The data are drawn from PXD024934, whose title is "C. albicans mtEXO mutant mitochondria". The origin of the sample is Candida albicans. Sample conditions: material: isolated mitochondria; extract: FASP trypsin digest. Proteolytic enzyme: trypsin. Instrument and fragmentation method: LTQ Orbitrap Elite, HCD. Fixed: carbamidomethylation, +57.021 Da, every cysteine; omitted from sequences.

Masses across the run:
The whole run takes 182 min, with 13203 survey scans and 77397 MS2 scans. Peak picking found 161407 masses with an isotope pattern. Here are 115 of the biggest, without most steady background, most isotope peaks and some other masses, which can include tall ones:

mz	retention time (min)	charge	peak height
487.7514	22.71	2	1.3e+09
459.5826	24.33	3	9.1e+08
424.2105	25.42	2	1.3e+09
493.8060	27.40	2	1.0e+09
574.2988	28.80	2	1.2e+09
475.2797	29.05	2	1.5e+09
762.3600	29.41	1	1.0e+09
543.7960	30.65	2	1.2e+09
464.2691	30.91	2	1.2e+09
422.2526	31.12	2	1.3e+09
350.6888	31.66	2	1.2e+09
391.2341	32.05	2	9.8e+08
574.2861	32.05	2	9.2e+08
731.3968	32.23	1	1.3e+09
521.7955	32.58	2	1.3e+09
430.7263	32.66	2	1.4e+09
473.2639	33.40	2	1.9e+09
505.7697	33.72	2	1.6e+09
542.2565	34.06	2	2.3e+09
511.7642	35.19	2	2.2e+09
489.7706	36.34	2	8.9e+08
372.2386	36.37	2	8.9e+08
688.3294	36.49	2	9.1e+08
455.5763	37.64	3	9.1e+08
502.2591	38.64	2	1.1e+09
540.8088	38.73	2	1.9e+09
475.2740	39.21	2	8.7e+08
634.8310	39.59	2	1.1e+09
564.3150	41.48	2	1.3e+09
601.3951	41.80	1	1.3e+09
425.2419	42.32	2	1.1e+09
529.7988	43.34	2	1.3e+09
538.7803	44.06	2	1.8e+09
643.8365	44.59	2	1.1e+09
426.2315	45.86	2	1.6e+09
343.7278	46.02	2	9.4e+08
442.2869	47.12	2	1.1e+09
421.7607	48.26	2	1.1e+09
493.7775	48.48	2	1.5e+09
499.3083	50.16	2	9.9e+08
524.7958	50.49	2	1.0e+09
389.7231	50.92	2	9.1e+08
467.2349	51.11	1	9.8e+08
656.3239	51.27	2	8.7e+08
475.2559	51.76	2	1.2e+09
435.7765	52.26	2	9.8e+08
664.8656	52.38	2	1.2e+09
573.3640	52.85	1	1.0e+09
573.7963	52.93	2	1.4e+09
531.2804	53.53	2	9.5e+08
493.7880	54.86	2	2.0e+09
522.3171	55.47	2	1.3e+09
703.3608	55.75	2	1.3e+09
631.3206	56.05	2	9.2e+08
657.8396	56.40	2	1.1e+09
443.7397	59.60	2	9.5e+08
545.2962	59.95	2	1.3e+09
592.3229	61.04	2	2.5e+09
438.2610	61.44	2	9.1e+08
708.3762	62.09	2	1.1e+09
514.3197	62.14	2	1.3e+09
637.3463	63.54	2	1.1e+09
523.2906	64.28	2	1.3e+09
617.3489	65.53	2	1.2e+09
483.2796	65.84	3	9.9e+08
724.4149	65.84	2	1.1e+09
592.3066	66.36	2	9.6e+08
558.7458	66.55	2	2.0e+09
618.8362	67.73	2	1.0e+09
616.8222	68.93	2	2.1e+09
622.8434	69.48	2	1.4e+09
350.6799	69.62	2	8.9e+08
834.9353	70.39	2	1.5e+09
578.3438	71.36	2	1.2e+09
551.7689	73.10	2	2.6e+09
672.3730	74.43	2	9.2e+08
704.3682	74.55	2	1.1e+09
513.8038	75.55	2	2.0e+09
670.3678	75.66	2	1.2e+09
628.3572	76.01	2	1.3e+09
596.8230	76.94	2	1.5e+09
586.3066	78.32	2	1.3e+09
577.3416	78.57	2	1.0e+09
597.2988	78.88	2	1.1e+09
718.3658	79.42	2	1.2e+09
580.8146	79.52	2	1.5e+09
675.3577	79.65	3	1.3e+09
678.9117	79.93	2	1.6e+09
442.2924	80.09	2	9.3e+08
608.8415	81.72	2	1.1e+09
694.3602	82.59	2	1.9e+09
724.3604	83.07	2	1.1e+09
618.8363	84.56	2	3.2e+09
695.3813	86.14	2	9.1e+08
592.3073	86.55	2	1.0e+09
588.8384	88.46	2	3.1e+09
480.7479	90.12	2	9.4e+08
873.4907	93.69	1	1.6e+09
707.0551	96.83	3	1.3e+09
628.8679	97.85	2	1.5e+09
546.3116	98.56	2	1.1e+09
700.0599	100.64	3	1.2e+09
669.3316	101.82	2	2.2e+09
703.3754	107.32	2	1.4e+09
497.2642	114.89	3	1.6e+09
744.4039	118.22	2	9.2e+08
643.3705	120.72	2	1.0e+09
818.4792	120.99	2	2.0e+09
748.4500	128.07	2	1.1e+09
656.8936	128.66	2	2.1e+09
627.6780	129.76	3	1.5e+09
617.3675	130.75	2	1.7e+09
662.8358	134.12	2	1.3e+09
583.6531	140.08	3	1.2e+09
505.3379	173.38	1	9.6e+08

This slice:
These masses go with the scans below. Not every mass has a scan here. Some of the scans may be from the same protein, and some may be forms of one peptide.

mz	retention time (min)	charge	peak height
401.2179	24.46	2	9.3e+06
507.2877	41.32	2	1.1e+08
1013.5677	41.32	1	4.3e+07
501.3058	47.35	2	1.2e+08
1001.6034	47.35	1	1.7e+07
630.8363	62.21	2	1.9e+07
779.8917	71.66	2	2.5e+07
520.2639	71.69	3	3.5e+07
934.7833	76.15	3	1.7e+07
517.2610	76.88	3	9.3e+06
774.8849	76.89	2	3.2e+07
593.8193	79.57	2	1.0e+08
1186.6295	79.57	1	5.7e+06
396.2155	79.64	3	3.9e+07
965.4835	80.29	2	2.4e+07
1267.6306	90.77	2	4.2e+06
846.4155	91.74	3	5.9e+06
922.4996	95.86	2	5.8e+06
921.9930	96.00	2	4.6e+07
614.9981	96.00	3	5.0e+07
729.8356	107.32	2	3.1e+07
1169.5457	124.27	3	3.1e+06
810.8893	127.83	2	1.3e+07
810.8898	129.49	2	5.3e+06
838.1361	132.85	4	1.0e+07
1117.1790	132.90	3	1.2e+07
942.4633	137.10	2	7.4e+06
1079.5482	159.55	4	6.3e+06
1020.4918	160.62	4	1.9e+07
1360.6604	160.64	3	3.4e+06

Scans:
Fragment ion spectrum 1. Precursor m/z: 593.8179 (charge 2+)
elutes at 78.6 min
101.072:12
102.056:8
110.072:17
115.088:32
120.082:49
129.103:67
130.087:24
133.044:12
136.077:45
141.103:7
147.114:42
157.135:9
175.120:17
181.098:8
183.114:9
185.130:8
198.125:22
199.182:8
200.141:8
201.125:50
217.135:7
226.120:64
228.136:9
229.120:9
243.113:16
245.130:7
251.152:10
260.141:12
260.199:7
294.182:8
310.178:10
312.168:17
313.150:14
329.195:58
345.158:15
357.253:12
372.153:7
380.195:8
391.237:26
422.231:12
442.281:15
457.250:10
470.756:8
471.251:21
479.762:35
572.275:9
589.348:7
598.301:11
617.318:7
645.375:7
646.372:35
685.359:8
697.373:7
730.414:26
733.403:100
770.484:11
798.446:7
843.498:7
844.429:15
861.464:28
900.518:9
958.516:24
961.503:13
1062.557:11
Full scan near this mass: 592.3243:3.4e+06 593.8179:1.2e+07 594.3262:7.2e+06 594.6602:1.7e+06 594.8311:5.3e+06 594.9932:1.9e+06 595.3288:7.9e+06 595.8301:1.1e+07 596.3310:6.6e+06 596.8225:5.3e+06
What each peak is: 733.403 [y7]; 226.120 [internal PQ]; 329.195 [y3]; 201.125 [a2]; 120.082 [Imm-F]; 646.372 [y6]; 479.762 [y9++]; 861.464 [y8]; 958.516 [y9]; 198.125 [internal PQ-CO]; 471.251 [y9-NH3++]; 175.120 [y1]; 312.168 [y3-NH3]; 442.281 [y4]; 844.429 [y8-NH3]; 313.150 [internal PQS]; 101.072 [Imm-Q]; 422.231 [y8-H2O++]; 229.120 [b2]; 470.756 [y9-H2O++]; 589.348 [y5]
ID: DLPQSGFIPGR
Conf.: 0.99
Alternative assignments: nothing close
Source protein: Aconitate hydratase, mitochondrial (ACO2, A0A1D8PT27)

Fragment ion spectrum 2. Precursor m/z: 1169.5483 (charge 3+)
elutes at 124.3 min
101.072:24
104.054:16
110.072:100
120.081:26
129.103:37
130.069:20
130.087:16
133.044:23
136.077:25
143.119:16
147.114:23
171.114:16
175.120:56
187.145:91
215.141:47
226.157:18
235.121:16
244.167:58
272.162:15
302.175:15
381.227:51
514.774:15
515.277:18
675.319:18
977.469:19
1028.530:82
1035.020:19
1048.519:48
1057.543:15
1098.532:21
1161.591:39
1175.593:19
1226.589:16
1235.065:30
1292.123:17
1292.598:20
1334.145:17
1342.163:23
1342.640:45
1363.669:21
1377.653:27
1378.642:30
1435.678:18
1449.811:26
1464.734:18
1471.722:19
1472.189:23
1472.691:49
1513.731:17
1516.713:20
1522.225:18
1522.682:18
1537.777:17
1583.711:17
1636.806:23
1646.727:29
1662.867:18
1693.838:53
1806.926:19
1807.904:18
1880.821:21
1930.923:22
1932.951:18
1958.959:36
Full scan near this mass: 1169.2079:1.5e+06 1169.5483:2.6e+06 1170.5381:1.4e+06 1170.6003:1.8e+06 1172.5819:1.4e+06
What each peak is: 110.072 [Imm-H]; 187.145 [a2]; 1028.530 [y8]; 175.120 [y1]; 1693.838 [y15]; 215.141 [b2]; 1235.065 [y22++]; 1377.653 [y25++]; 120.081 [Imm-F]; 136.077 [Imm-Y]; 101.072 [Imm-Q]; 133.044 [Imm-C(cam)]; 1636.806 [y14]; 1342.163 [y24++]; 1363.669 [y11]; 1175.593 [y9]; 1806.926 [y16]; 1464.734 [y12]; 1522.225 [y28++]; 515.277 [y8++ M+1]; 1513.731 [y28-NH3++]; 104.054 [Imm-M]; 302.175 [b3]; 514.774 [y8++]
ID: TLSCTGMATICNMGAEIGATTSTFPYQEAHKR picked at isotope +2
Conf.: 0.90
Alternative assignments: nothing close
Source protein: Aconitate hydratase, mitochondrial (ACO2, A0A1D8PT27)

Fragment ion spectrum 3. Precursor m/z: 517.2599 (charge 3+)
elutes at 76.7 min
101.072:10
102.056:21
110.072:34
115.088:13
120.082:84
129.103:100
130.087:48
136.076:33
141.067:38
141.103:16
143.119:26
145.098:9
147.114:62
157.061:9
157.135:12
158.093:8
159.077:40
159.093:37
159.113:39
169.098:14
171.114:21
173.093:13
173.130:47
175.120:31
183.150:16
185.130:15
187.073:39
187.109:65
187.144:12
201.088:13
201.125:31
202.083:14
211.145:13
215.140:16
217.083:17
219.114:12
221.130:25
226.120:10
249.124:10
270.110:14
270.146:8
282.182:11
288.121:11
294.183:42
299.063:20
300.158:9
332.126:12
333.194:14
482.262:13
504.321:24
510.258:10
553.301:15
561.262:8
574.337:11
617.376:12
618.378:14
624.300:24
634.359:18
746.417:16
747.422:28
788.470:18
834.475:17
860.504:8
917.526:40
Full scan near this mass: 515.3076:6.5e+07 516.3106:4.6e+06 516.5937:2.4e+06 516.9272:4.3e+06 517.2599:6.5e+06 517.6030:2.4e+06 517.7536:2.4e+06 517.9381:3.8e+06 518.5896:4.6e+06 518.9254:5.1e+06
What each peak is: 129.103 [y1-H2O]; 120.082 [Imm-F]; 147.114 [y1]; 130.087 [y1-NH3]; 294.183 [y2]; 624.300 [y5]; 102.056 [Imm-E]; 141.103 [a2]; 553.301 [b6]; 169.098 [b2]; 482.262 [b5]; 282.182 [b3]; 510.258 [y4]
ID: APIAEAADSVNSEFK picked at isotope +1
Conf.: 0.99
Alternative assignments: nothing close
Source protein: Aconitate hydratase, mitochondrial (ACO2, A0A1D8PT27)

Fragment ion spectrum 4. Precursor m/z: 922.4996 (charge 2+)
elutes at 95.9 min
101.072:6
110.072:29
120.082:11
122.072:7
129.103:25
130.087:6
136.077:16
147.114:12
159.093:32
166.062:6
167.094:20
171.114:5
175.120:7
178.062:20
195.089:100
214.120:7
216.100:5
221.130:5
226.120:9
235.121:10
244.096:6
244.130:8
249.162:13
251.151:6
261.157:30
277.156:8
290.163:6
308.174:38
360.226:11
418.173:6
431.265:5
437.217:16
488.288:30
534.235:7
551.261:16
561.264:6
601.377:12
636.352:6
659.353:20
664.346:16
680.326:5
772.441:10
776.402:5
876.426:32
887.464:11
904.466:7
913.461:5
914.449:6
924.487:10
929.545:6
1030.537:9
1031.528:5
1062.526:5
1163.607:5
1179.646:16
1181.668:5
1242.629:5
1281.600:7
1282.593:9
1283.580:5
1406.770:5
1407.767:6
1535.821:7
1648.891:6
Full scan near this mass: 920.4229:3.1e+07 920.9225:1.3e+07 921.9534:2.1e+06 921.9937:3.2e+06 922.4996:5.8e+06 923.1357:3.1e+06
What each peak is: 195.089 [b2]; 308.174 [b3]; 488.288 [y5]; 261.157 [y2]; 110.072 [Imm-H]; 129.103 [y1-H2O]; 167.094 [a2]; 1179.646 [y11]; 551.261 [b5]; 664.346 [b6]; 437.217 [b4]; 136.077 [Imm-Y]; 147.114 [y1]; 601.377 [y6]; 360.226 [y3]; 244.130 [y2-NH3]; 1535.821 [y14]; 534.235 [b5-NH3]; 214.120 [internal VN]; 244.096 [internal EN]; 636.352 [a6]; 130.087 [y1-NH3]; 914.449 [b8]; 251.151 [internal HL]; 290.163 [b3-H2O]; 1648.891 [y15]; 1407.767 [y13 M+1]; 929.545 [y9]; 216.100 [internal NT]; 1242.629 [b11]; 171.114 [internal IG]; 431.265 [y4]; 1406.770 [y13]
ID: GHLENISYNTLIGAVNK picked at isotope +1
Conf.: 0.99
Alternative assignments: nothing close
Source protein: Aconitate hydratase, mitochondrial (ACO2, A0A1D8PT27)

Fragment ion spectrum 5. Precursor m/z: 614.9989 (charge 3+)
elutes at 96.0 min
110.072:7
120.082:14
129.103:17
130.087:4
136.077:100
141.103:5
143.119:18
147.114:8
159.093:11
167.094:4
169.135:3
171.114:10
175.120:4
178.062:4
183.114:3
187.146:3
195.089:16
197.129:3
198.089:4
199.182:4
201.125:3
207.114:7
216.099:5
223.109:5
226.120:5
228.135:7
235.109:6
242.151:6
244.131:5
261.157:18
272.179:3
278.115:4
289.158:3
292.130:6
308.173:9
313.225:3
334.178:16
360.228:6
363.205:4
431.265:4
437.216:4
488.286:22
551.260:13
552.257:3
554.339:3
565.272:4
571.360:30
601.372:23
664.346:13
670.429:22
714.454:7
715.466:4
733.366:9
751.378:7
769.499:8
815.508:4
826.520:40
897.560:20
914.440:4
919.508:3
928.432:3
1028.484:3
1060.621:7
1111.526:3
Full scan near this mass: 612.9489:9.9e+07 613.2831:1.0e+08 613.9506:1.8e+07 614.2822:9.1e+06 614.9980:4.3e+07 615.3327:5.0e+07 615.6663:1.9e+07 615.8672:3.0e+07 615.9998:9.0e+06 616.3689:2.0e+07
What each peak is: 136.077 [Imm-Y]; 601.372 [y6]; 488.286 [y5]; 261.157 [y2]; 129.103 [y1-H2O]; 195.089 [b2]; 551.260 [b5]; 664.346 [b6]; 308.173 [b3]; 733.366 [b7-H2O]; 147.114 [y1]; 228.135 [internal NI]; 751.378 [b7]; 110.072 [Imm-H]; 714.454 [y7]; 242.151 [internal IGA]; 360.228 [y3]; 244.131 [y2-NH3]; 216.099 [internal NT]; 130.087 [y1-NH3]; 278.115 [internal YN]; 437.216 [b4]; 815.508 [y8]; 431.265 [y4]; 565.272 [b10++]; 198.089 [internal NT-H2O]; 914.440 [b8]; 167.094 [a2]; 183.114 [internal IS-H2O]; 1028.484 [b9]; 201.125 [internal IS]; 1111.526 [b10-H2O]
ID: GHLENISYNTLIGAVNK
Conf.: 0.99
Alternative assignments: nothing close
Source protein: Aconitate hydratase, mitochondrial (ACO2, A0A1D8PT27)
Apparently also in the isolation window: GIYAGVVPVSLR/2 at m/z 615.87, with 171.114 [b2]; 175.120 [y1]; 334.178 [b3]; 571.360 [y5]; 670.429 [y6]; 769.499 [y7]; 826.520 [y8]; 897.560 [y9]; 1060.621 [y10]

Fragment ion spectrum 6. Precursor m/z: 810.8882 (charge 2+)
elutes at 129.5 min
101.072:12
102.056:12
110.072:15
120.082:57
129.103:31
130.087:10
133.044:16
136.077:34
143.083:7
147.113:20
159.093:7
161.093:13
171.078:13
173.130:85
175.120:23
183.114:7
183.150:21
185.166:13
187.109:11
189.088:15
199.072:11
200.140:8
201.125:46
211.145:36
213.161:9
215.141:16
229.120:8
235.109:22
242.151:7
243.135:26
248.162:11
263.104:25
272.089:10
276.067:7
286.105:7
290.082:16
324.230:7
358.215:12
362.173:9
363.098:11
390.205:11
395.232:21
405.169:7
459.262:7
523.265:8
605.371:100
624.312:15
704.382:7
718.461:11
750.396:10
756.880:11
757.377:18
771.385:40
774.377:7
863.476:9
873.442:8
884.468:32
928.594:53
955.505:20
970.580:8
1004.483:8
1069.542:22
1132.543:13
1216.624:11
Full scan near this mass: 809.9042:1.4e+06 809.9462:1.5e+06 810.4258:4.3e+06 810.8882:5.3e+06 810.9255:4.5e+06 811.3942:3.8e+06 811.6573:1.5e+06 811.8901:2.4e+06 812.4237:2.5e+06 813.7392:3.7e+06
What each peak is: 120.082 [Imm-F]; 771.385 [y6]; 884.468 [y7]; 175.120 [y1]; 1069.542 [y9]; 955.505 [y8]; 624.312 [y5]; 189.088 [b2]; 161.093 [a2]; 171.078 [b2-H2O]; 1216.624 [y10]; 523.265 [y4]
ID: TSTDFNAIFTSFNR
Conf.: 0.99
Alternative assignments: nothing close
Source protein: Aconitate hydratase, mitochondrial (ACO2, A0A1D8PT27)

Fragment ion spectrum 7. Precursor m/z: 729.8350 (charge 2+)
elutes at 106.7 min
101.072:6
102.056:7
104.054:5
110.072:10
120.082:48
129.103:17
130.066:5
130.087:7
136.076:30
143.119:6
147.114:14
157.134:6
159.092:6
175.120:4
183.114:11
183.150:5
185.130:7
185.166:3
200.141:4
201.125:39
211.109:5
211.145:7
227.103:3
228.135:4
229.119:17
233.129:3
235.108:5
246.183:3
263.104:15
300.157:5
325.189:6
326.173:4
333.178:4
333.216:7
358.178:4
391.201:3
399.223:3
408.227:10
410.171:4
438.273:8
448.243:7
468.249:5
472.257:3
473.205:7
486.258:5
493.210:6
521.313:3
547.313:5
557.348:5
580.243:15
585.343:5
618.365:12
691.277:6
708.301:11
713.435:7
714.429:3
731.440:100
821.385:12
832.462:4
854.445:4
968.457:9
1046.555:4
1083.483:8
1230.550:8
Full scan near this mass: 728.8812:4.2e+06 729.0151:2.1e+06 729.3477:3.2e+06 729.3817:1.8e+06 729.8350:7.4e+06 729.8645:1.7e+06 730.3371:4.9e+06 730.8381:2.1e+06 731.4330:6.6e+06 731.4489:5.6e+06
What each peak is: 120.082 [Imm-F]; 201.125 [a2]; 229.119 [b2]; 129.103 [y1-H2O]; 580.243 [y5]; 147.114 [y1]; 821.385 [y7]; 708.301 [y6]; 968.457 [y8]; 1230.550 [y10]; 1083.483 [y9]; 130.087 [y1-NH3]; 102.056 [a1]; 473.205 [b4-H2O]; 691.277 [y6-NH3]; 101.072 [Imm-Q]; 493.210 [y4]; 211.109 [b2-H2O]; 410.171 [internal FDF]; 358.178 [b3-H2O]; 333.178 [y3]
ID: EVFDFLQSCGEK
Conf.: 0.99
Alternative assignments: nothing close
Source protein: Aconitate hydratase, mitochondrial (ACO2, A0A1D8PT27)

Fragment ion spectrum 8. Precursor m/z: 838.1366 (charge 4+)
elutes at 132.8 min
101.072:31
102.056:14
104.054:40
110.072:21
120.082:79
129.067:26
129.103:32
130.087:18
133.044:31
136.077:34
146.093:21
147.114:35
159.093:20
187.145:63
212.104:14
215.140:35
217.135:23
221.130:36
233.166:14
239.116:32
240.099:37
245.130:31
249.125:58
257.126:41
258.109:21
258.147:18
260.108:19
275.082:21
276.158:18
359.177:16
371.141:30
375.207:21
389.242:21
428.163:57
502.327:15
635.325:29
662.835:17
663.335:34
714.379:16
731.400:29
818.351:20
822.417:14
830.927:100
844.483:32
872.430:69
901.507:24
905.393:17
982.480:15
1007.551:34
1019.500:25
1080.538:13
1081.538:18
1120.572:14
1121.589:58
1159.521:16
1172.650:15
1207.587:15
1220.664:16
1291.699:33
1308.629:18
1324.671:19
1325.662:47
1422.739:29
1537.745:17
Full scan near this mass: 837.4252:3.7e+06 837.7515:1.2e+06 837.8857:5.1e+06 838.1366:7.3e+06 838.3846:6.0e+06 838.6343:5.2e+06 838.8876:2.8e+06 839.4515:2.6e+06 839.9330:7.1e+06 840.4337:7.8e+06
What each peak is: 120.082 [Imm-F]; 872.430 [y7]; 187.145 [a2]; 104.054 [Imm-M]; 240.099 [internal GAE-H2O]; 147.114 [y1]; 215.140 [b2]; 136.077 [Imm-Y]; 129.103 [y1-H2O]; 133.044 [Imm-C(cam)]; 101.072 [Imm-Q]; 1019.500 [y8]; 258.109 [internal GAE]; 110.072 [Imm-H]; 260.108 [internal GMA]; 1308.629 [y11]; 130.087 [y1-NH3]; 1537.745 [y14]; 905.393 [b9-H2O]; 1207.587 [y10]; 102.056 [Imm-E]
ID: TLSCTGMATICNMGAEIGATTSTFPYQEAHK picked at isotope +1
Conf.: 0.60
Alternative assignments: nothing close
Source protein: Aconitate hydratase, mitochondrial (ACO2, A0A1D8PT27), if the peptide is right

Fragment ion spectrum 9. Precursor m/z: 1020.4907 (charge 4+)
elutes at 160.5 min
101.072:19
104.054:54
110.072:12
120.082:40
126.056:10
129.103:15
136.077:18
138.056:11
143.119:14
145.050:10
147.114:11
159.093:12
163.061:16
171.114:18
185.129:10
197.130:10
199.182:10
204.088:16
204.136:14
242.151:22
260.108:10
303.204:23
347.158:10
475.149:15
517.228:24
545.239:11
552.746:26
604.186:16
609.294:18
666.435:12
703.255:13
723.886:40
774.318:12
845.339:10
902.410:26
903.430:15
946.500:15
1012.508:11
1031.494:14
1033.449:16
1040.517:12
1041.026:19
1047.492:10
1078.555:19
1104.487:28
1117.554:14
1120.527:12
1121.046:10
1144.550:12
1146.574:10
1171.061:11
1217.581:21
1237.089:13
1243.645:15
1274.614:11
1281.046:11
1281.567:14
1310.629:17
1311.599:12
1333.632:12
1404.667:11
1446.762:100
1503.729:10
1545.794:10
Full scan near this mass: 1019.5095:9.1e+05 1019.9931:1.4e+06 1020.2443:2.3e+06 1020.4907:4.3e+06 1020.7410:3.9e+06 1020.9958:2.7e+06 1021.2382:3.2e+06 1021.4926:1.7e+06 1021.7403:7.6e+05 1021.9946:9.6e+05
What each peak is: 1446.762 [y13]; 104.054 [Imm-M]; 723.886 [y13++]; 120.082 [Imm-F]; 1104.487 [b11]; 902.410 [b9]; 303.204 [y3]; 242.151 [internal LQ]; 1217.581 [b12]; 101.072 [Imm-Q]; 1078.555 [y9]; 1041.026 [y20++ M+1]; 171.114 [b2]; 1033.449 [b10]; 129.103 [y1-H2O]; 946.500 [y18++]; 143.119 [a2]; 204.136 [y2]; 666.435 [y6]; 1120.527 [y21++]; 1040.517 [y20++]; 110.072 [Imm-H]; 1171.061 [y22++]; 147.114 [y1]; 545.239 [b5]; 197.130 [internal VP]; 260.108 [internal MQ]; 185.129 [internal AL]; 347.158 [internal SSTA]
ID: VAMQDASAQMALLQFMTCGMSSTAVPASIHCDHLIVGK picked at isotope +2
Conf.: 0.85
Alternative assignments: nothing close
Source protein: Aconitate hydratase, mitochondrial (ACO2, A0A1D8PT27)

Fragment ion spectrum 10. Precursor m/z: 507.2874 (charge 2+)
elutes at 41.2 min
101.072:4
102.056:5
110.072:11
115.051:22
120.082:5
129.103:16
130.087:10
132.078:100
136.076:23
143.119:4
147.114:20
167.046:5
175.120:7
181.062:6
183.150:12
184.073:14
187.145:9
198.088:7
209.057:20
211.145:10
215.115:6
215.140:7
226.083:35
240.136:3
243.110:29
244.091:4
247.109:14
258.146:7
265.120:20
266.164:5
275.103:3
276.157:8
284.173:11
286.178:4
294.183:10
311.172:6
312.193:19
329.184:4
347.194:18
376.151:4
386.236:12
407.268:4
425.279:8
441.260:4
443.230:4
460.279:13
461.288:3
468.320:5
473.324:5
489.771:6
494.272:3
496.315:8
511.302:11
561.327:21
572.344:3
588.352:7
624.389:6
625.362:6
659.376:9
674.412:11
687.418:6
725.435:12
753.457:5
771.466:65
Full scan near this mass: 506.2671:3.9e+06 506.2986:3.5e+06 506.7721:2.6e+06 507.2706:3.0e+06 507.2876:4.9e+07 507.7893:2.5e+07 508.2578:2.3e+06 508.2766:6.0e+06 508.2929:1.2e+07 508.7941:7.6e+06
What each peak is: 771.466 [y7]; 226.083 [b2-NH3]; 243.110 [b2]; 561.327 [y5]; 147.114 [y1]; 312.193 [internal PLT]; 347.194 [y3]; 129.103 [y1-H2O]; 460.279 [y4]; 386.236 [y7++]; 674.412 [y6]; 294.183 [internal PLT-H2O]; 130.087 [y1-NH3]; 496.315 [internal PLTLA]; 276.157 [y2]; 425.279 [internal PLTL]; 258.146 [y2-H2O]; 625.362 [internal PLTLAE]; 215.115 [a2]; 102.056 [Imm-E]; 753.457 [y7-H2O]; 101.072 [Imm-Q]; 329.184 [y3-H2O]; 441.260 [y8-H2O++]; 286.178 [internal TLA]
ID: NQPLTLAEK
Conf.: 0.99
Alternative assignments: nothing close
Source protein: Aconitate hydratase, mitochondrial (ACO2, A0A1D8PT27)

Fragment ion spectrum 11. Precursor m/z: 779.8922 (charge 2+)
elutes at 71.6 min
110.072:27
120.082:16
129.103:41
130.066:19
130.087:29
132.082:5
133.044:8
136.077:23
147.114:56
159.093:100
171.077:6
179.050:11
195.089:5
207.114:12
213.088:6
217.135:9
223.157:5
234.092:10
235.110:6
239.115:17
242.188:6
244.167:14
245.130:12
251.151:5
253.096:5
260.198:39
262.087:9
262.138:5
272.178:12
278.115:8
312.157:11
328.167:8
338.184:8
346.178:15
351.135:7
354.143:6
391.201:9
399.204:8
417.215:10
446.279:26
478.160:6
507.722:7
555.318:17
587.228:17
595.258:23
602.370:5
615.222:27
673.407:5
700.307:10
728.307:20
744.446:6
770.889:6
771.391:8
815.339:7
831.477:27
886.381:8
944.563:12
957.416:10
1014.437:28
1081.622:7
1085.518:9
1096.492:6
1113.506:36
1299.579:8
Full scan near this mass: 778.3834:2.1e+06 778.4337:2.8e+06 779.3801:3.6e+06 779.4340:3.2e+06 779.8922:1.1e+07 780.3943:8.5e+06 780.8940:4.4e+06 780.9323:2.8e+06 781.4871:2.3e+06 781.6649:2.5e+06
What each peak is: 159.093 [Imm-W]; 147.114 [y1]; 129.103 [y1-H2O]; 260.198 [y2]; 1113.506 [b11]; 130.087 [y1-NH3]; 1014.437 [b10]; 615.222 [b5]; 110.072 [Imm-H]; 831.477 [y8]; 446.279 [y3]; 728.307 [b6]; 587.228 [a5]; 944.563 [y9]; 957.416 [b9]; 234.092 [a2]; 262.087 [b2]; 1085.518 [a11]; 771.391 [p-H2O++ M+1]; 1299.579 [b12]; 133.044 [a1]; 886.381 [b8]; 338.184 [internal HIS]; 507.722 [b10++]; 815.339 [b7]; 1081.622 [y10]; 242.188 [y2-H2O]; 478.160 [b4]; 744.446 [y7]; 354.143 [internal TDH]; 770.889 [p-H2O++]; 602.370 [y5]; 251.151 [internal HI]; 253.096 [internal DH]; 673.407 [y6]; 223.157 [internal HI-CO]
ID: CTTDHISAAGVWLK
Conf.: 0.99
Alternative assignments: nothing close
Source protein: Aconitate hydratase, mitochondrial (ACO2, A0A1D8PT27)

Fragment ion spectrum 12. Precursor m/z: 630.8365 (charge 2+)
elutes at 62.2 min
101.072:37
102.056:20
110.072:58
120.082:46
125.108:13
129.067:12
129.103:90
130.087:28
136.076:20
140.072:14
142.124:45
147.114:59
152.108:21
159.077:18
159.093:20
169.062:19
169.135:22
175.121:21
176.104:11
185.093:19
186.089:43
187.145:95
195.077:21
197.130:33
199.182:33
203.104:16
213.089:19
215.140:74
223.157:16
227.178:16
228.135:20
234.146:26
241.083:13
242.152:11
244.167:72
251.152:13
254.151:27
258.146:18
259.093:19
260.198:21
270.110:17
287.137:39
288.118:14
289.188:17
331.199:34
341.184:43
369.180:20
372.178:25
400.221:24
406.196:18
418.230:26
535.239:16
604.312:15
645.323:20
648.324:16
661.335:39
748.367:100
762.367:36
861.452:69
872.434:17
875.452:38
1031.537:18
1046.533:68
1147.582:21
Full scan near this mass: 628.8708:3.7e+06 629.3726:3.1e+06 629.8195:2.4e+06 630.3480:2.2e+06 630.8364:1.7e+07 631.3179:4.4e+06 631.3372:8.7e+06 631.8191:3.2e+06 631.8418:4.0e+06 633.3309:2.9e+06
What each peak is: 748.367 [y7]; 187.145 [a2]; 129.103 [y1-H2O]; 215.140 [b2]; 244.167 [y2]; 861.452 [y8]; 1046.533 [y10]; 147.114 [y1]; 186.089 [internal GQ]; 661.335 [y6]; 287.137 [internal TGQ]; 101.072 [Imm-Q]; 331.199 [y3]; 197.130 [b2-H2O]; 130.087 [y1-NH3]; 254.151 [b3-H2O]; 418.230 [y4]; 400.221 [b4]; 1147.582 [y11]; 159.093 [Imm-W]; 185.093 [internal SP]; 258.146 [internal LSG]; 159.077 [internal TG]; 604.312 [y5]; 242.152 [internal QL]
ID: LTGQLSGWSSPK
Conf.: 0.99
Alternative assignments: nothing close
Source protein: Aconitate hydratase, mitochondrial (ACO2, A0A1D8PT27)
Apparently also in the isolation window: ETGVINLEGDSK/2 at m/z 631.32, with 234.146 [y2]; 288.118 [b3]; 406.196 [y4]; 535.239 [y5]; 648.324 [y6]; 762.367 [y7]; 875.452 [y8]; 1031.537 [y10]

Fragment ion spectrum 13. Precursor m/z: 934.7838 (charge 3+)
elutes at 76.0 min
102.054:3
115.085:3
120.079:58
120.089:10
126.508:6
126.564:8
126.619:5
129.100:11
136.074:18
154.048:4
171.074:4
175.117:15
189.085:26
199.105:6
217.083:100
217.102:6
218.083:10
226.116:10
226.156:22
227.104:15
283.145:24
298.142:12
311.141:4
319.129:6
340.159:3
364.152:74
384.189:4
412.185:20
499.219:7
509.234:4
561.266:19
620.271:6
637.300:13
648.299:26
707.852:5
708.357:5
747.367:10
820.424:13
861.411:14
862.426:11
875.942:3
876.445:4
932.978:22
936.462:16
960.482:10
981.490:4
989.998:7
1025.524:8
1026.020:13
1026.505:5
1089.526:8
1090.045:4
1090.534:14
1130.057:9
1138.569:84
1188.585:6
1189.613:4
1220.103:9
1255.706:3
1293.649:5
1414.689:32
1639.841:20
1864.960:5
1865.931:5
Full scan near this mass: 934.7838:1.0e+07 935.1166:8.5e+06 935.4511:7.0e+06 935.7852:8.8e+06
What each peak is: 217.083 [b2]; 1138.569 [y21++]; 364.152 [b3]; 120.079 [Imm-F]; 1414.689 [y13]; 648.299 [y6]; 283.145 [internal FY-CO]; 226.156 [internal PK]; 932.978 [y17++]; 1639.841 [y15]; 412.185 [internal PEAN]; 561.266 [y5]; 227.104 [internal PE]; 861.411 [y8]; 1026.020 [y19++ M+1]; 820.424 [y15++]; 637.300 [internal PEANPQ]; 298.142 [internal PEA]; 960.482 [y9]; 747.367 [y7]; 1130.057 [y21-NH3++]; 1220.103 [y22++]; 1025.524 [y19++]; 1089.526 [y10]; 989.998 [y18++]; 1188.585 [y11]; 708.357 [y13++ M+1]; 1864.960 [y17]; 707.852 [y13++]; 311.141 [internal FY]; 876.445 [y16-NH3++ M+1]; 1090.045 [y20++]; 981.490 [y18-NH3++]; 875.942 [y16-NH3++]
ID: SEFYPEANPQPKPEVEVNVSPSSDR
Conf.: 0.99
Alternative assignments: nothing close
Source protein: Aconitate hydratase, mitochondrial (ACO2, A0A1D8PT27)

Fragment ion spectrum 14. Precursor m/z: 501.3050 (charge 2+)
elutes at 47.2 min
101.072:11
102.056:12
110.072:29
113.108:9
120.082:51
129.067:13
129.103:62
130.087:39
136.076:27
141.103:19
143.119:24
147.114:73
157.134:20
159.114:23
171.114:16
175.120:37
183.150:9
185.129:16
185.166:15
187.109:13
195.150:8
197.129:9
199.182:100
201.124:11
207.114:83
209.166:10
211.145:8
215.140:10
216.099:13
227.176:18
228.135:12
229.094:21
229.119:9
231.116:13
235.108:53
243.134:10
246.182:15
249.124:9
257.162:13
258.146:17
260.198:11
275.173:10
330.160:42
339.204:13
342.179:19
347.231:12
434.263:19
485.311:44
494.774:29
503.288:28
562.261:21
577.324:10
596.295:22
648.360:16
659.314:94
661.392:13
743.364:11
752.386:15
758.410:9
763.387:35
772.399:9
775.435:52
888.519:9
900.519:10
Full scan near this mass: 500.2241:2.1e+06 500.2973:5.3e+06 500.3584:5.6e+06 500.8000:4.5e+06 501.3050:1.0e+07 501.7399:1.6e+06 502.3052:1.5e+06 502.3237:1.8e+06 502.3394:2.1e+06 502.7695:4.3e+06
What each peak is: 199.182 [a2]; 147.114 [y1]; 129.103 [y1-H2O]; 775.435 [y7]; 130.087 [y1-NH3]; 434.263 [y4]; 342.179 [internal INN]; 227.176 [b2]; 246.182 [y2]; 661.392 [y6]; 347.231 [y3]; 209.166 [b2-H2O]; 758.410 [y7-NH3]; 888.519 [y8]
ID: LINNLSTVK
Conf.: 0.99
Alternative assignments: nothing close
Source protein: Aconitate hydratase, mitochondrial (ACO2, A0A1D8PT27)

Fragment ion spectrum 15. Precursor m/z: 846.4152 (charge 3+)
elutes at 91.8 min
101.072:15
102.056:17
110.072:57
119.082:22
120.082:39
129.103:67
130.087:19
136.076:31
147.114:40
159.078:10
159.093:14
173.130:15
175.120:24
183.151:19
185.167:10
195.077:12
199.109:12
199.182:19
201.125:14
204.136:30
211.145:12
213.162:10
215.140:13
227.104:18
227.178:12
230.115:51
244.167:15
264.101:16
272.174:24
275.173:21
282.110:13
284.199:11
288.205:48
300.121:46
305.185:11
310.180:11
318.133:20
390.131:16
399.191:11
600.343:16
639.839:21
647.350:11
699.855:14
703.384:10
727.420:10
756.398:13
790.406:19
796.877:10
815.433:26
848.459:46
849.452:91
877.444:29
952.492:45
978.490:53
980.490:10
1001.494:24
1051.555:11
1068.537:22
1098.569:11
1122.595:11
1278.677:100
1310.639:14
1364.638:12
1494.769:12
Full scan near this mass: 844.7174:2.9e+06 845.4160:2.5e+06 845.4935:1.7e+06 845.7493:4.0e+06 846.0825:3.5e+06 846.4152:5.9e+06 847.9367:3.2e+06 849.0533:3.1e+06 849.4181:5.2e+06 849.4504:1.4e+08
What each peak is: 110.072 [Imm-H]; 978.490 [y9]; 288.205 [y2]; 136.076 [Imm-Y]; 877.444 [y8]; 1001.494 [b8]; 175.120 [y1]; 790.406 [y7]; 199.182 [a2]; 102.056 [Imm-E]; 227.178 [b2]; 703.384 [y6]; 727.420 [b6]
ID: ILYSHLCNPEESLTSSNVSDIR picked at isotope +3
Conf.: 0.90
Alternative assignments: nothing close
Source protein: Aconitate hydratase, mitochondrial (ACO2, A0A1D8PT27)

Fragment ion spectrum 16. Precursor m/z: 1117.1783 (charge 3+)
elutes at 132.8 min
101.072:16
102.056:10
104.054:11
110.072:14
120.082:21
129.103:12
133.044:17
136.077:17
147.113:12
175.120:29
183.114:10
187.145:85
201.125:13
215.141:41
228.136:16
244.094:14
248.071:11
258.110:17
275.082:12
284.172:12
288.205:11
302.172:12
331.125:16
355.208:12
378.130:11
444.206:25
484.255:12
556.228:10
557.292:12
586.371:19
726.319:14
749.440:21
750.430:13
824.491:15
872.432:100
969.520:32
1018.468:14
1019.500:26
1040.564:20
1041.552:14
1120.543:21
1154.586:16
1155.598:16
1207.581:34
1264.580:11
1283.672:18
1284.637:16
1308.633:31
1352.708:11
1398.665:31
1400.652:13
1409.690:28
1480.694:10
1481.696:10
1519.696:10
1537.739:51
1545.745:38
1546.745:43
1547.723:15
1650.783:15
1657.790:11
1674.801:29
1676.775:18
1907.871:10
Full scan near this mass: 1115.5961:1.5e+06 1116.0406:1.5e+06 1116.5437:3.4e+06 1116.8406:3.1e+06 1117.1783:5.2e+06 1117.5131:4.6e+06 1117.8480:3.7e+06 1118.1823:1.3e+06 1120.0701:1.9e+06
What each peak is: 872.432 [y7]; 187.145 [a2]; 1537.739 [y14]; 215.141 [b2]; 1207.581 [y10]; 1308.633 [y11]; 1409.690 [y12]; 1019.500 [y8]; 1120.543 [y9]; 120.082 [Imm-F]; 133.044 [Imm-C(cam)]; 258.110 [internal QE]; 136.077 [Imm-Y]; 101.072 [Imm-Q]; 1018.468 [b10-H2O]; 726.319 [internal PYQEAH]; 110.072 [Imm-H]; 201.125 [internal LS]; 275.082 [internal CN]; 484.255 [y4]; 355.208 [y3]; 129.103 [y1-H2O]; 147.113 [y1]; 284.172 [y2]; 302.172 [b3]; 104.054 [Imm-M]; 248.071 [internal SC]; 1481.696 [y13 M+1]; 1480.694 [y13]; 102.056 [Imm-E]; 183.114 [internal LS-H2O]
ID: TLSCTGMATICNMGAEIGATTSTFPYQEAHK picked at isotope +1
Conf.: 0.60
Alternative assignments: TLSCTGMATICN[+0.9840]MGAEIGATTSTFPYQEAHK 0.35
A deamidated peptide is hard to tell from a heavier isotope of the unmodified one.
Source protein: Aconitate hydratase, mitochondrial (ACO2, A0A1D8PT27)

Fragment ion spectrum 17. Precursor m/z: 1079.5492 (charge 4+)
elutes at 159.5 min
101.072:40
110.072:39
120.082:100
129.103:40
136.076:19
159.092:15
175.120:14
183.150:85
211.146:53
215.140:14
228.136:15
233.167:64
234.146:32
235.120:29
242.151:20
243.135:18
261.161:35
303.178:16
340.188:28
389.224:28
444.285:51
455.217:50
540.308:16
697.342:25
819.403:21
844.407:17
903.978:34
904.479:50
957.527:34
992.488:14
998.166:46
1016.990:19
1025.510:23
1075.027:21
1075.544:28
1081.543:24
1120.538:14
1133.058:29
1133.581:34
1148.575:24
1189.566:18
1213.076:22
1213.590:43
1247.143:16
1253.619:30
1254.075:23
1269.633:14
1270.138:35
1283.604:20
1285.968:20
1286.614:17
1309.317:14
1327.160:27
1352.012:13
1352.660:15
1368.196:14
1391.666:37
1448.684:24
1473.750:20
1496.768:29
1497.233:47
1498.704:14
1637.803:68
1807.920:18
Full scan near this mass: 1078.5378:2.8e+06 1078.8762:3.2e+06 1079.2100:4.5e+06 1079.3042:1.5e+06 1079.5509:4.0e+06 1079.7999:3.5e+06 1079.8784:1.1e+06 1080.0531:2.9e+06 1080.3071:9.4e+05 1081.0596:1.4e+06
What each peak is: 120.082 [Imm-F]; 233.167 [a2]; 444.285 [y4]; 904.479 [y17++]; 129.103 [y1-H2O]; 101.072 [Imm-Q]; 110.072 [Imm-H]; 261.161 [b2]; 957.527 [y9]; 1133.581 [y21++]; 234.146 [y2]; 1133.058 [b20++]; 389.224 [b3]; 340.188 [internal LEP]; 1448.684 [b13-H2O]; 1081.543 [y20-NH3++]; 1025.510 [y19++]; 1075.027 [p-NH3++++]; 136.076 [Imm-Y]; 1807.920 [y17]; 1247.143 [y23++]; 1309.317 [y36+++]; 1368.196 [y25++]; 1352.012 [y37+++]
ID: FLQADEGAEYDKVIEINLSELEPHVN[+0.9840]GPFTPDLSTPISK picked at isotope +1
Conf.: 0.70
Alternative assignments: FLQADEGAEYDKVIEIN[+0.9840]LSELEPHVNGPFTPDLSTPISK picked at isotope +1 0.10; FLQADEGAEYDKVIEINLSELEPHVNGPFTPDLSTPISK picked at isotope +2 0.05
A deamidated peptide is hard to tell from a heavier isotope of the unmodified one.
Source protein: Aconitate hydratase, mitochondrial (ACO2, A0A1D8PT27)

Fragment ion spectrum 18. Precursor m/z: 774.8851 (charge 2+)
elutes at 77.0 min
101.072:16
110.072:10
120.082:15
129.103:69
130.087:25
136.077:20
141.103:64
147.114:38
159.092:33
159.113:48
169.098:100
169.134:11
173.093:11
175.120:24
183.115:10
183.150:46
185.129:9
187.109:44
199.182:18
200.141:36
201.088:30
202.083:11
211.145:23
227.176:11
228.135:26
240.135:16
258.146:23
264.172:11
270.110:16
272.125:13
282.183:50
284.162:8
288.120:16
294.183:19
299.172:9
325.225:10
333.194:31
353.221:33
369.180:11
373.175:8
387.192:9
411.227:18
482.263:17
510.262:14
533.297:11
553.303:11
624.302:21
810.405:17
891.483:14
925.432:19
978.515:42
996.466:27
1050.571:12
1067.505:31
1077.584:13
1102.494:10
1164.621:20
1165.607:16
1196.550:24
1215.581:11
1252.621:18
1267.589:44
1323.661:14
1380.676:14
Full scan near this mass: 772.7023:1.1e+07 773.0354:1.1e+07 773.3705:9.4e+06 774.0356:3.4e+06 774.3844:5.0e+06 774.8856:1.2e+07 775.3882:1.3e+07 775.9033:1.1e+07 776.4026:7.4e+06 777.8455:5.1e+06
What each peak is: 169.098 [b2]; 129.103 [y1-H2O]; 141.103 [a2]; 282.183 [b3]; 159.113 [internal SV-CO]; 183.150 [internal PI-CO]; 1267.589 [y12]; 187.109 [internal SV]; 147.114 [y1]; 353.221 [b4]; 1067.505 [y10]; 201.088 [internal AE]; 996.466 [y9]; 130.087 [y1-NH3]; 1196.550 [y11]; 211.145 [internal PI]; 624.302 [y5]; 294.183 [y2]; 925.432 [y8]; 411.227 [internal PIAE]; 810.405 [y7]; 482.263 [b5]; 120.082 [Imm-F]; 510.262 [y4]; 1380.676 [y13]; 272.125 [internal AEA]; 553.303 [b6]; 264.172 [b3-H2O]; 173.093 [internal AE-CO]; 202.083 [internal NS]; 325.225 [a4]; 185.129 [internal IA]; 373.175 [internal ADSV]
ID: APIAEAADSVNSEFK
Conf.: 0.99
Alternative assignments: nothing close
Source protein: Aconitate hydratase, mitochondrial (ACO2, A0A1D8PT27)

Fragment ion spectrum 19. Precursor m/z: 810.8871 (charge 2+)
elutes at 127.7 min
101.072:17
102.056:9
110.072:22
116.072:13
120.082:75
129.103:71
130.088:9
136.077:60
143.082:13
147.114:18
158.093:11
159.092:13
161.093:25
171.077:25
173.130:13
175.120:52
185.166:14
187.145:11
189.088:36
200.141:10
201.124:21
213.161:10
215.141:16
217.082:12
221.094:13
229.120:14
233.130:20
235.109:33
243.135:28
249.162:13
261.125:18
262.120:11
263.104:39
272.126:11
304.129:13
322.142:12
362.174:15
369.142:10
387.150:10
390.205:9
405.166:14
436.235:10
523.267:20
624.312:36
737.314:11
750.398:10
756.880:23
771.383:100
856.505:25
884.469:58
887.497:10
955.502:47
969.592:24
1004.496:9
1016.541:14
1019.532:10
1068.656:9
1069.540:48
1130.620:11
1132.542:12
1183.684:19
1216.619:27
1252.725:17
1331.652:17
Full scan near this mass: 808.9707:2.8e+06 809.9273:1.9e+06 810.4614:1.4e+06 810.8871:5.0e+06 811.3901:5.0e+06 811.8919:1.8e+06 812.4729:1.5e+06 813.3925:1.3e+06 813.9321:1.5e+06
Same precursor as scan 6, but 2 min earlier. The peaks in common include that scan's y1, y4, y5, y6, y7, y8, y9 and y10.
What each peak is: 771.383 [y6]; 120.082 [Imm-F]; 884.469 [y7]; 175.120 [y1]; 1069.540 [y9]; 955.502 [y8]; 263.104 [internal DF]; 624.312 [y5]; 189.088 [b2]; 235.109 [internal SF]; 1216.619 [y10]; 161.093 [a2]; 171.077 [b2-H2O]; 523.267 [y4]; 1331.652 [y11]; 405.166 [b4]; 217.082 [internal TD]; 262.120 [internal FN]; 158.093 [y1-NH3]; 737.314 [b7]; 272.126 [b3-H2O]; 436.235 [y3]; 387.150 [b4-H2O]
ID: TSTDFNAIFTSFNR
Conf.: 0.99
Alternative assignments: nothing close
Source protein: Aconitate hydratase, mitochondrial (ACO2, A0A1D8PT27)

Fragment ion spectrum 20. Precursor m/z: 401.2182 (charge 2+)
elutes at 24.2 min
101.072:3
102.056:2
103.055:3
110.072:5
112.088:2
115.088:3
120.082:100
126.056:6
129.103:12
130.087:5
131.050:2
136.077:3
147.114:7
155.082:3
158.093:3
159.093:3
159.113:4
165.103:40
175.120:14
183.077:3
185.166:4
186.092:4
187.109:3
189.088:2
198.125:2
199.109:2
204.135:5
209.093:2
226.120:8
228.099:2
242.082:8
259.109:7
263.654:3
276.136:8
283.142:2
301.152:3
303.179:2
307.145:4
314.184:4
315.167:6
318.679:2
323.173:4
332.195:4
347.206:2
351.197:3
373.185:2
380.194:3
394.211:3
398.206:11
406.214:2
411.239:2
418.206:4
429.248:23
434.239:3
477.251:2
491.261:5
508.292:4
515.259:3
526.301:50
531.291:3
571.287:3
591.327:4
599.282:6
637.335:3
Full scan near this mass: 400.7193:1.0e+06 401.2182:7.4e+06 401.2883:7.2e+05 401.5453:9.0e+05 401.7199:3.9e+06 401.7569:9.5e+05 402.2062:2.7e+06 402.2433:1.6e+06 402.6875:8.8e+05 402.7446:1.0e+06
What each peak is: 120.082 [Imm-F]; 526.301 [y5]; 429.248 [y4]; 129.103 [y1-H2O]; 226.120 [internal QP]; 276.136 [b2]; 259.109 [b2-NH3]; 147.114 [y1]; 315.167 [y3-NH3]; 130.087 [y1-NH3]; 204.135 [y2]; 332.195 [y3]; 323.173 [internal QPP]; 314.184 [y3-H2O]; 101.072 [Imm-Q]; 187.109 [y2-NH3]; 263.654 [y5++]; 380.194 [internal PPQG]; 637.335 [y6-NH3]; 283.142 [internal PQG]; 411.239 [y4-H2O]; 373.185 [b3]; 198.125 [internal QP-CO]
ID: FQPPQGK
Conf.: 0.99
Alternative assignments: nothing close
Source protein: Aconitate hydratase, mitochondrial (ACO2, A0A1D8PT27)
Apparently also in the isolation window: SERPELGSATR/3 at m/z 401.54, with 175.120 [y1]; 347.206 [y3]; 434.239 [y4]; 491.261 [y5]; 599.282 [b5]

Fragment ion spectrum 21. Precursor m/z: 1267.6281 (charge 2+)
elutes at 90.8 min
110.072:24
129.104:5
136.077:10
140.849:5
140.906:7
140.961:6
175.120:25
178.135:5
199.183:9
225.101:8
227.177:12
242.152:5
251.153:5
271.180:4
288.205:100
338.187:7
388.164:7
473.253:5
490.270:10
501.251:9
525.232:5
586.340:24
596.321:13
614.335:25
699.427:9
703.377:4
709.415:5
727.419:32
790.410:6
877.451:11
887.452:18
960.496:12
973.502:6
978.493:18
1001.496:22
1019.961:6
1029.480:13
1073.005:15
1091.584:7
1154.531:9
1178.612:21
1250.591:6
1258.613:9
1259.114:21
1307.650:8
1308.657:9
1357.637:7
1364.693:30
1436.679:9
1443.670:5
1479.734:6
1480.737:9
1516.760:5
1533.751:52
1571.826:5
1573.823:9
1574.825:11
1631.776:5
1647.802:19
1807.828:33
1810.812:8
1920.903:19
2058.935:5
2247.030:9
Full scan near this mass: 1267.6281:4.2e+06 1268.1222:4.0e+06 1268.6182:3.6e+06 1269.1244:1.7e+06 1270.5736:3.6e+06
What each peak is: 288.205 [y2]; 1533.751 [y14]; 1807.828 [y16]; 727.419 [b6]; 175.120 [y1]; 614.335 [b5]; 110.072 [Imm-H]; 586.340 [a5]; 1001.496 [b8]; 1259.114 [p-NH3++]; 1178.612 [y11]; 1647.802 [y15]; 1920.903 [y17]; 978.493 [y9]; 887.452 [b7]; 1073.005 [y19++]; 596.321 [b5-H2O]; 1029.480 [y18++]; 227.177 [b2]; 877.451 [y8]; 490.270 [y4]; 136.077 [Imm-Y]; 1154.531 [y20++]; 501.251 [internal LYSH]; 1258.613 [p-H2O++]; 699.427 [a6]; 1308.657 [y12 M+1]; 199.183 [a2]; 2247.030 [b20]; 1307.650 [y12]; 225.101 [internal SH]; 338.187 [internal SHL]; 1091.584 [y10]; 388.164 [internal YSH]; 790.410 [y7]; 973.502 [a8]; 251.153 [internal HL]; 709.415 [b6-H2O]; 525.232 [internal HLCN]; 1443.670 [b12]; 703.377 [y6]; 271.180 [y2-NH3]
ID: ILYSHLCNPEESLTSSNVSDIR
Conf.: 0.90
Alternative assignments: nothing close
Source protein: Aconitate hydratase, mitochondrial (ACO2, A0A1D8PT27)

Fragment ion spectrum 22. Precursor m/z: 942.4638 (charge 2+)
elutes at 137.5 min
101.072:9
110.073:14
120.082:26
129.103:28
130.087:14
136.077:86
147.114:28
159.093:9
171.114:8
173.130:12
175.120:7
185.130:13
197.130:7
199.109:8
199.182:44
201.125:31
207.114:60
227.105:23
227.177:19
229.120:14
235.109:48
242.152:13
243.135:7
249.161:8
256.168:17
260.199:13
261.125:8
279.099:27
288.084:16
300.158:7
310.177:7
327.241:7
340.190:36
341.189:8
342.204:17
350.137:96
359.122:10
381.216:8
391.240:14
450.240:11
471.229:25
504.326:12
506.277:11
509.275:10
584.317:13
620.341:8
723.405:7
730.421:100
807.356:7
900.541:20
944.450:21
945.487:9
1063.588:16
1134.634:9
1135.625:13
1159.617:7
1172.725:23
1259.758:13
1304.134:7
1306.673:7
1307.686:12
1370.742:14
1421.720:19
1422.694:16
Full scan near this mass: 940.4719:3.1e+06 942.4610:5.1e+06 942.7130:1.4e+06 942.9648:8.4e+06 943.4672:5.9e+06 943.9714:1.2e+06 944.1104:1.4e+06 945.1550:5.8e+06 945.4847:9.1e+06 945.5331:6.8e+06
What each peak is: 730.421 [y6]; 350.137 [b3]; 136.077 [Imm-Y]; 207.114 [a2]; 235.109 [b2]; 340.190 [internal IPE]; 201.125 [internal DL-CO]; 129.103 [y1-H2O]; 147.114 [y1]; 279.099 [internal YD]; 471.229 [internal PELM]; 227.105 [internal PE]; 1421.720 [y13]; 288.084 [internal N[+0.9840]GD]; 1063.588 [y9]; 130.087 [y1-NH3]; 391.240 [y3]; 229.120 [internal DL]; 584.317 [internal PELMI]; 260.199 [y2]; 504.326 [y4]; 359.122 [internal N[+0.9840]GDA]; 1134.634 [y10]; 171.114 [internal GI]; 199.109 [internal PE-CO]; 1306.673 [y12]; 243.135 [internal EL]
ID: AYDLN[+0.9840]GDAYGIPELMIK
Conf.: 0.90
Alternative assignments: nothing close
Source protein: Aconitate hydratase, mitochondrial (ACO2, A0A1D8PT27)

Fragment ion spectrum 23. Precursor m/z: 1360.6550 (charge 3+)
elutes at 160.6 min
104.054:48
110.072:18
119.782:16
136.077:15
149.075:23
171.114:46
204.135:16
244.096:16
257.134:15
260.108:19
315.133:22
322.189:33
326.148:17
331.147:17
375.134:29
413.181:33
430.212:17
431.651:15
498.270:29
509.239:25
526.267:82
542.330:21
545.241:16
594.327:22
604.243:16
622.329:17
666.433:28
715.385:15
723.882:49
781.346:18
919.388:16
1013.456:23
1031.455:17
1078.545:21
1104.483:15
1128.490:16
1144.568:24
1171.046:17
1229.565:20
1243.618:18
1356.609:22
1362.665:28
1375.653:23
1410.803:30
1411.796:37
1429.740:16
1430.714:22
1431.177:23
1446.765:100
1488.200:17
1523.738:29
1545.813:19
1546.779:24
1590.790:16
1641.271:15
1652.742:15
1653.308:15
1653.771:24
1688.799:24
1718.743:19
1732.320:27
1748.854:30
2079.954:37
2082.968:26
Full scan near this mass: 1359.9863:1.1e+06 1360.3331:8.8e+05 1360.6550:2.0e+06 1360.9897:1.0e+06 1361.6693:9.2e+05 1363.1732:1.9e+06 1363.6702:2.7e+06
What each peak is: 1446.765 [y13]; 723.882 [y13++]; 104.054 [Imm-M]; 171.114 [b2]; 413.181 [b4-NH3]; 375.134 [internal MQD]; 666.433 [y6]; 315.133 [internal QDA]; 1078.545 [y9]; 1545.813 [y14]; 110.072 [Imm-H]; 1171.046 [y22++]; 430.212 [b4]; 1429.740 [y13-NH3]; 204.135 [y2]; 545.241 [b5]; 1104.483 [b11]
ID: VAMQDASAQMALLQFMTCGMSSTAVPASIHCDHLIVGK picked at isotope +3
Conf.: 0.80
Alternative assignments: VAMQDASAQMALLQ[+0.9840]FMTCGMSSTAVPASIHCDHLIVGK picked at isotope +2 0.10
A deamidated peptide is hard to tell from a heavier isotope of the unmodified one.
Source protein: Aconitate hydratase, mitochondrial (ACO2, A0A1D8PT27)

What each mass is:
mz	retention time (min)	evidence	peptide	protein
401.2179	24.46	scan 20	FQPPQGK	ACO2
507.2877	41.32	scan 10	NQPLTLAEK	ACO2
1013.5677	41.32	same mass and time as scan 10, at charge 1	NQPLTLAEK	ACO2
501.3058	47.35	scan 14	LINNLSTVK	ACO2
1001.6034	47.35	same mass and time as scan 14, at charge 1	LINNLSTVK	ACO2
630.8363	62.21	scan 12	LTGQLSGWSSPK	ACO2
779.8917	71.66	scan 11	CTTDHISAAGVWLK	ACO2
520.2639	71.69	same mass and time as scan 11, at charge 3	CTTDHISAAGVWLK	ACO2
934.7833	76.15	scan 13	SEFYPEANPQPKPEVEVNVSPSSDR	ACO2
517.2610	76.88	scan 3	APIAEAADSVNSEFK picked at isotope +1	ACO2
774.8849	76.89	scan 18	APIAEAADSVNSEFK	ACO2
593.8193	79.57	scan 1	DLPQSGFIPGR	ACO2
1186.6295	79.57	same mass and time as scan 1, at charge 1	DLPQSGFIPGR	ACO2
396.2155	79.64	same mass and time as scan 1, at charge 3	DLPQSGFIPGR	ACO2
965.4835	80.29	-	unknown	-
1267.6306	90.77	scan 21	ILYSHLCNPEESLTSSNVSDIR	ACO2
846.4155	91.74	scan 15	ILYSHLCNPEESLTSSNVSDIR picked at isotope +3	ACO2
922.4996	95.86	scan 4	GHLENISYNTLIGAVNK picked at isotope +1	ACO2
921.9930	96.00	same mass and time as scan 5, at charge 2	GHLENISYNTLIGAVNK	ACO2
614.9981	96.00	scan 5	GHLENISYNTLIGAVNK	ACO2
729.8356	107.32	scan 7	EVFDFLQSCGEK	ACO2
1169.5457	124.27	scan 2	TLSCTGMATICNMGAEIGATTSTFPYQEAHKR picked at isotope +2	ACO2
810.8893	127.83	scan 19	TSTDFNAIFTSFNR	ACO2
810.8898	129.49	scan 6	TSTDFNAIFTSFNR	ACO2
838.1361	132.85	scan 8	TLSCTGMATICNMGAEIGATTSTFPYQEAHK picked at isotope +1 (uncertain)	ACO2, if the peptide is right
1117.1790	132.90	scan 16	TLSCTGMATICNMGAEIGATTSTFPYQEAHK picked at isotope +1 (uncertain)	ACO2
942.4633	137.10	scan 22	AYDLN[+0.9840]GDAYGIPELMIK	ACO2
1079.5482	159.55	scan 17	FLQADEGAEYDKVIEINLSELEPHVN[+0.9840]GPFTPDLSTPISK picked at isotope +1 (uncertain)	ACO2
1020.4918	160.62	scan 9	VAMQDASAQMALLQFMTCGMSSTAVPASIHCDHLIVGK picked at isotope +2	ACO2
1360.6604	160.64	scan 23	VAMQDASAQMALLQFMTCGMSSTAVPASIHCDHLIVGK picked at isotope +3 (uncertain)	ACO2

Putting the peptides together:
- Scans 1, 2, 3, 4, 5, 6, 7, 9, 10, 11, 12, 13, 14, 15, 16, 17, 18, 19, 20, 21, 22 and 23: 17 peptides of Aconitate hydratase, mitochondrial (ACO2, A0A1D8PT27). These scans cover residues 40-48, 53-83, 95-132, 148-159, 233-244, 273-304, 312-365, 465-478, 528-570, 597-610, 613-629 and 637-653 of its 791 residues. Scan 8 may belong here too.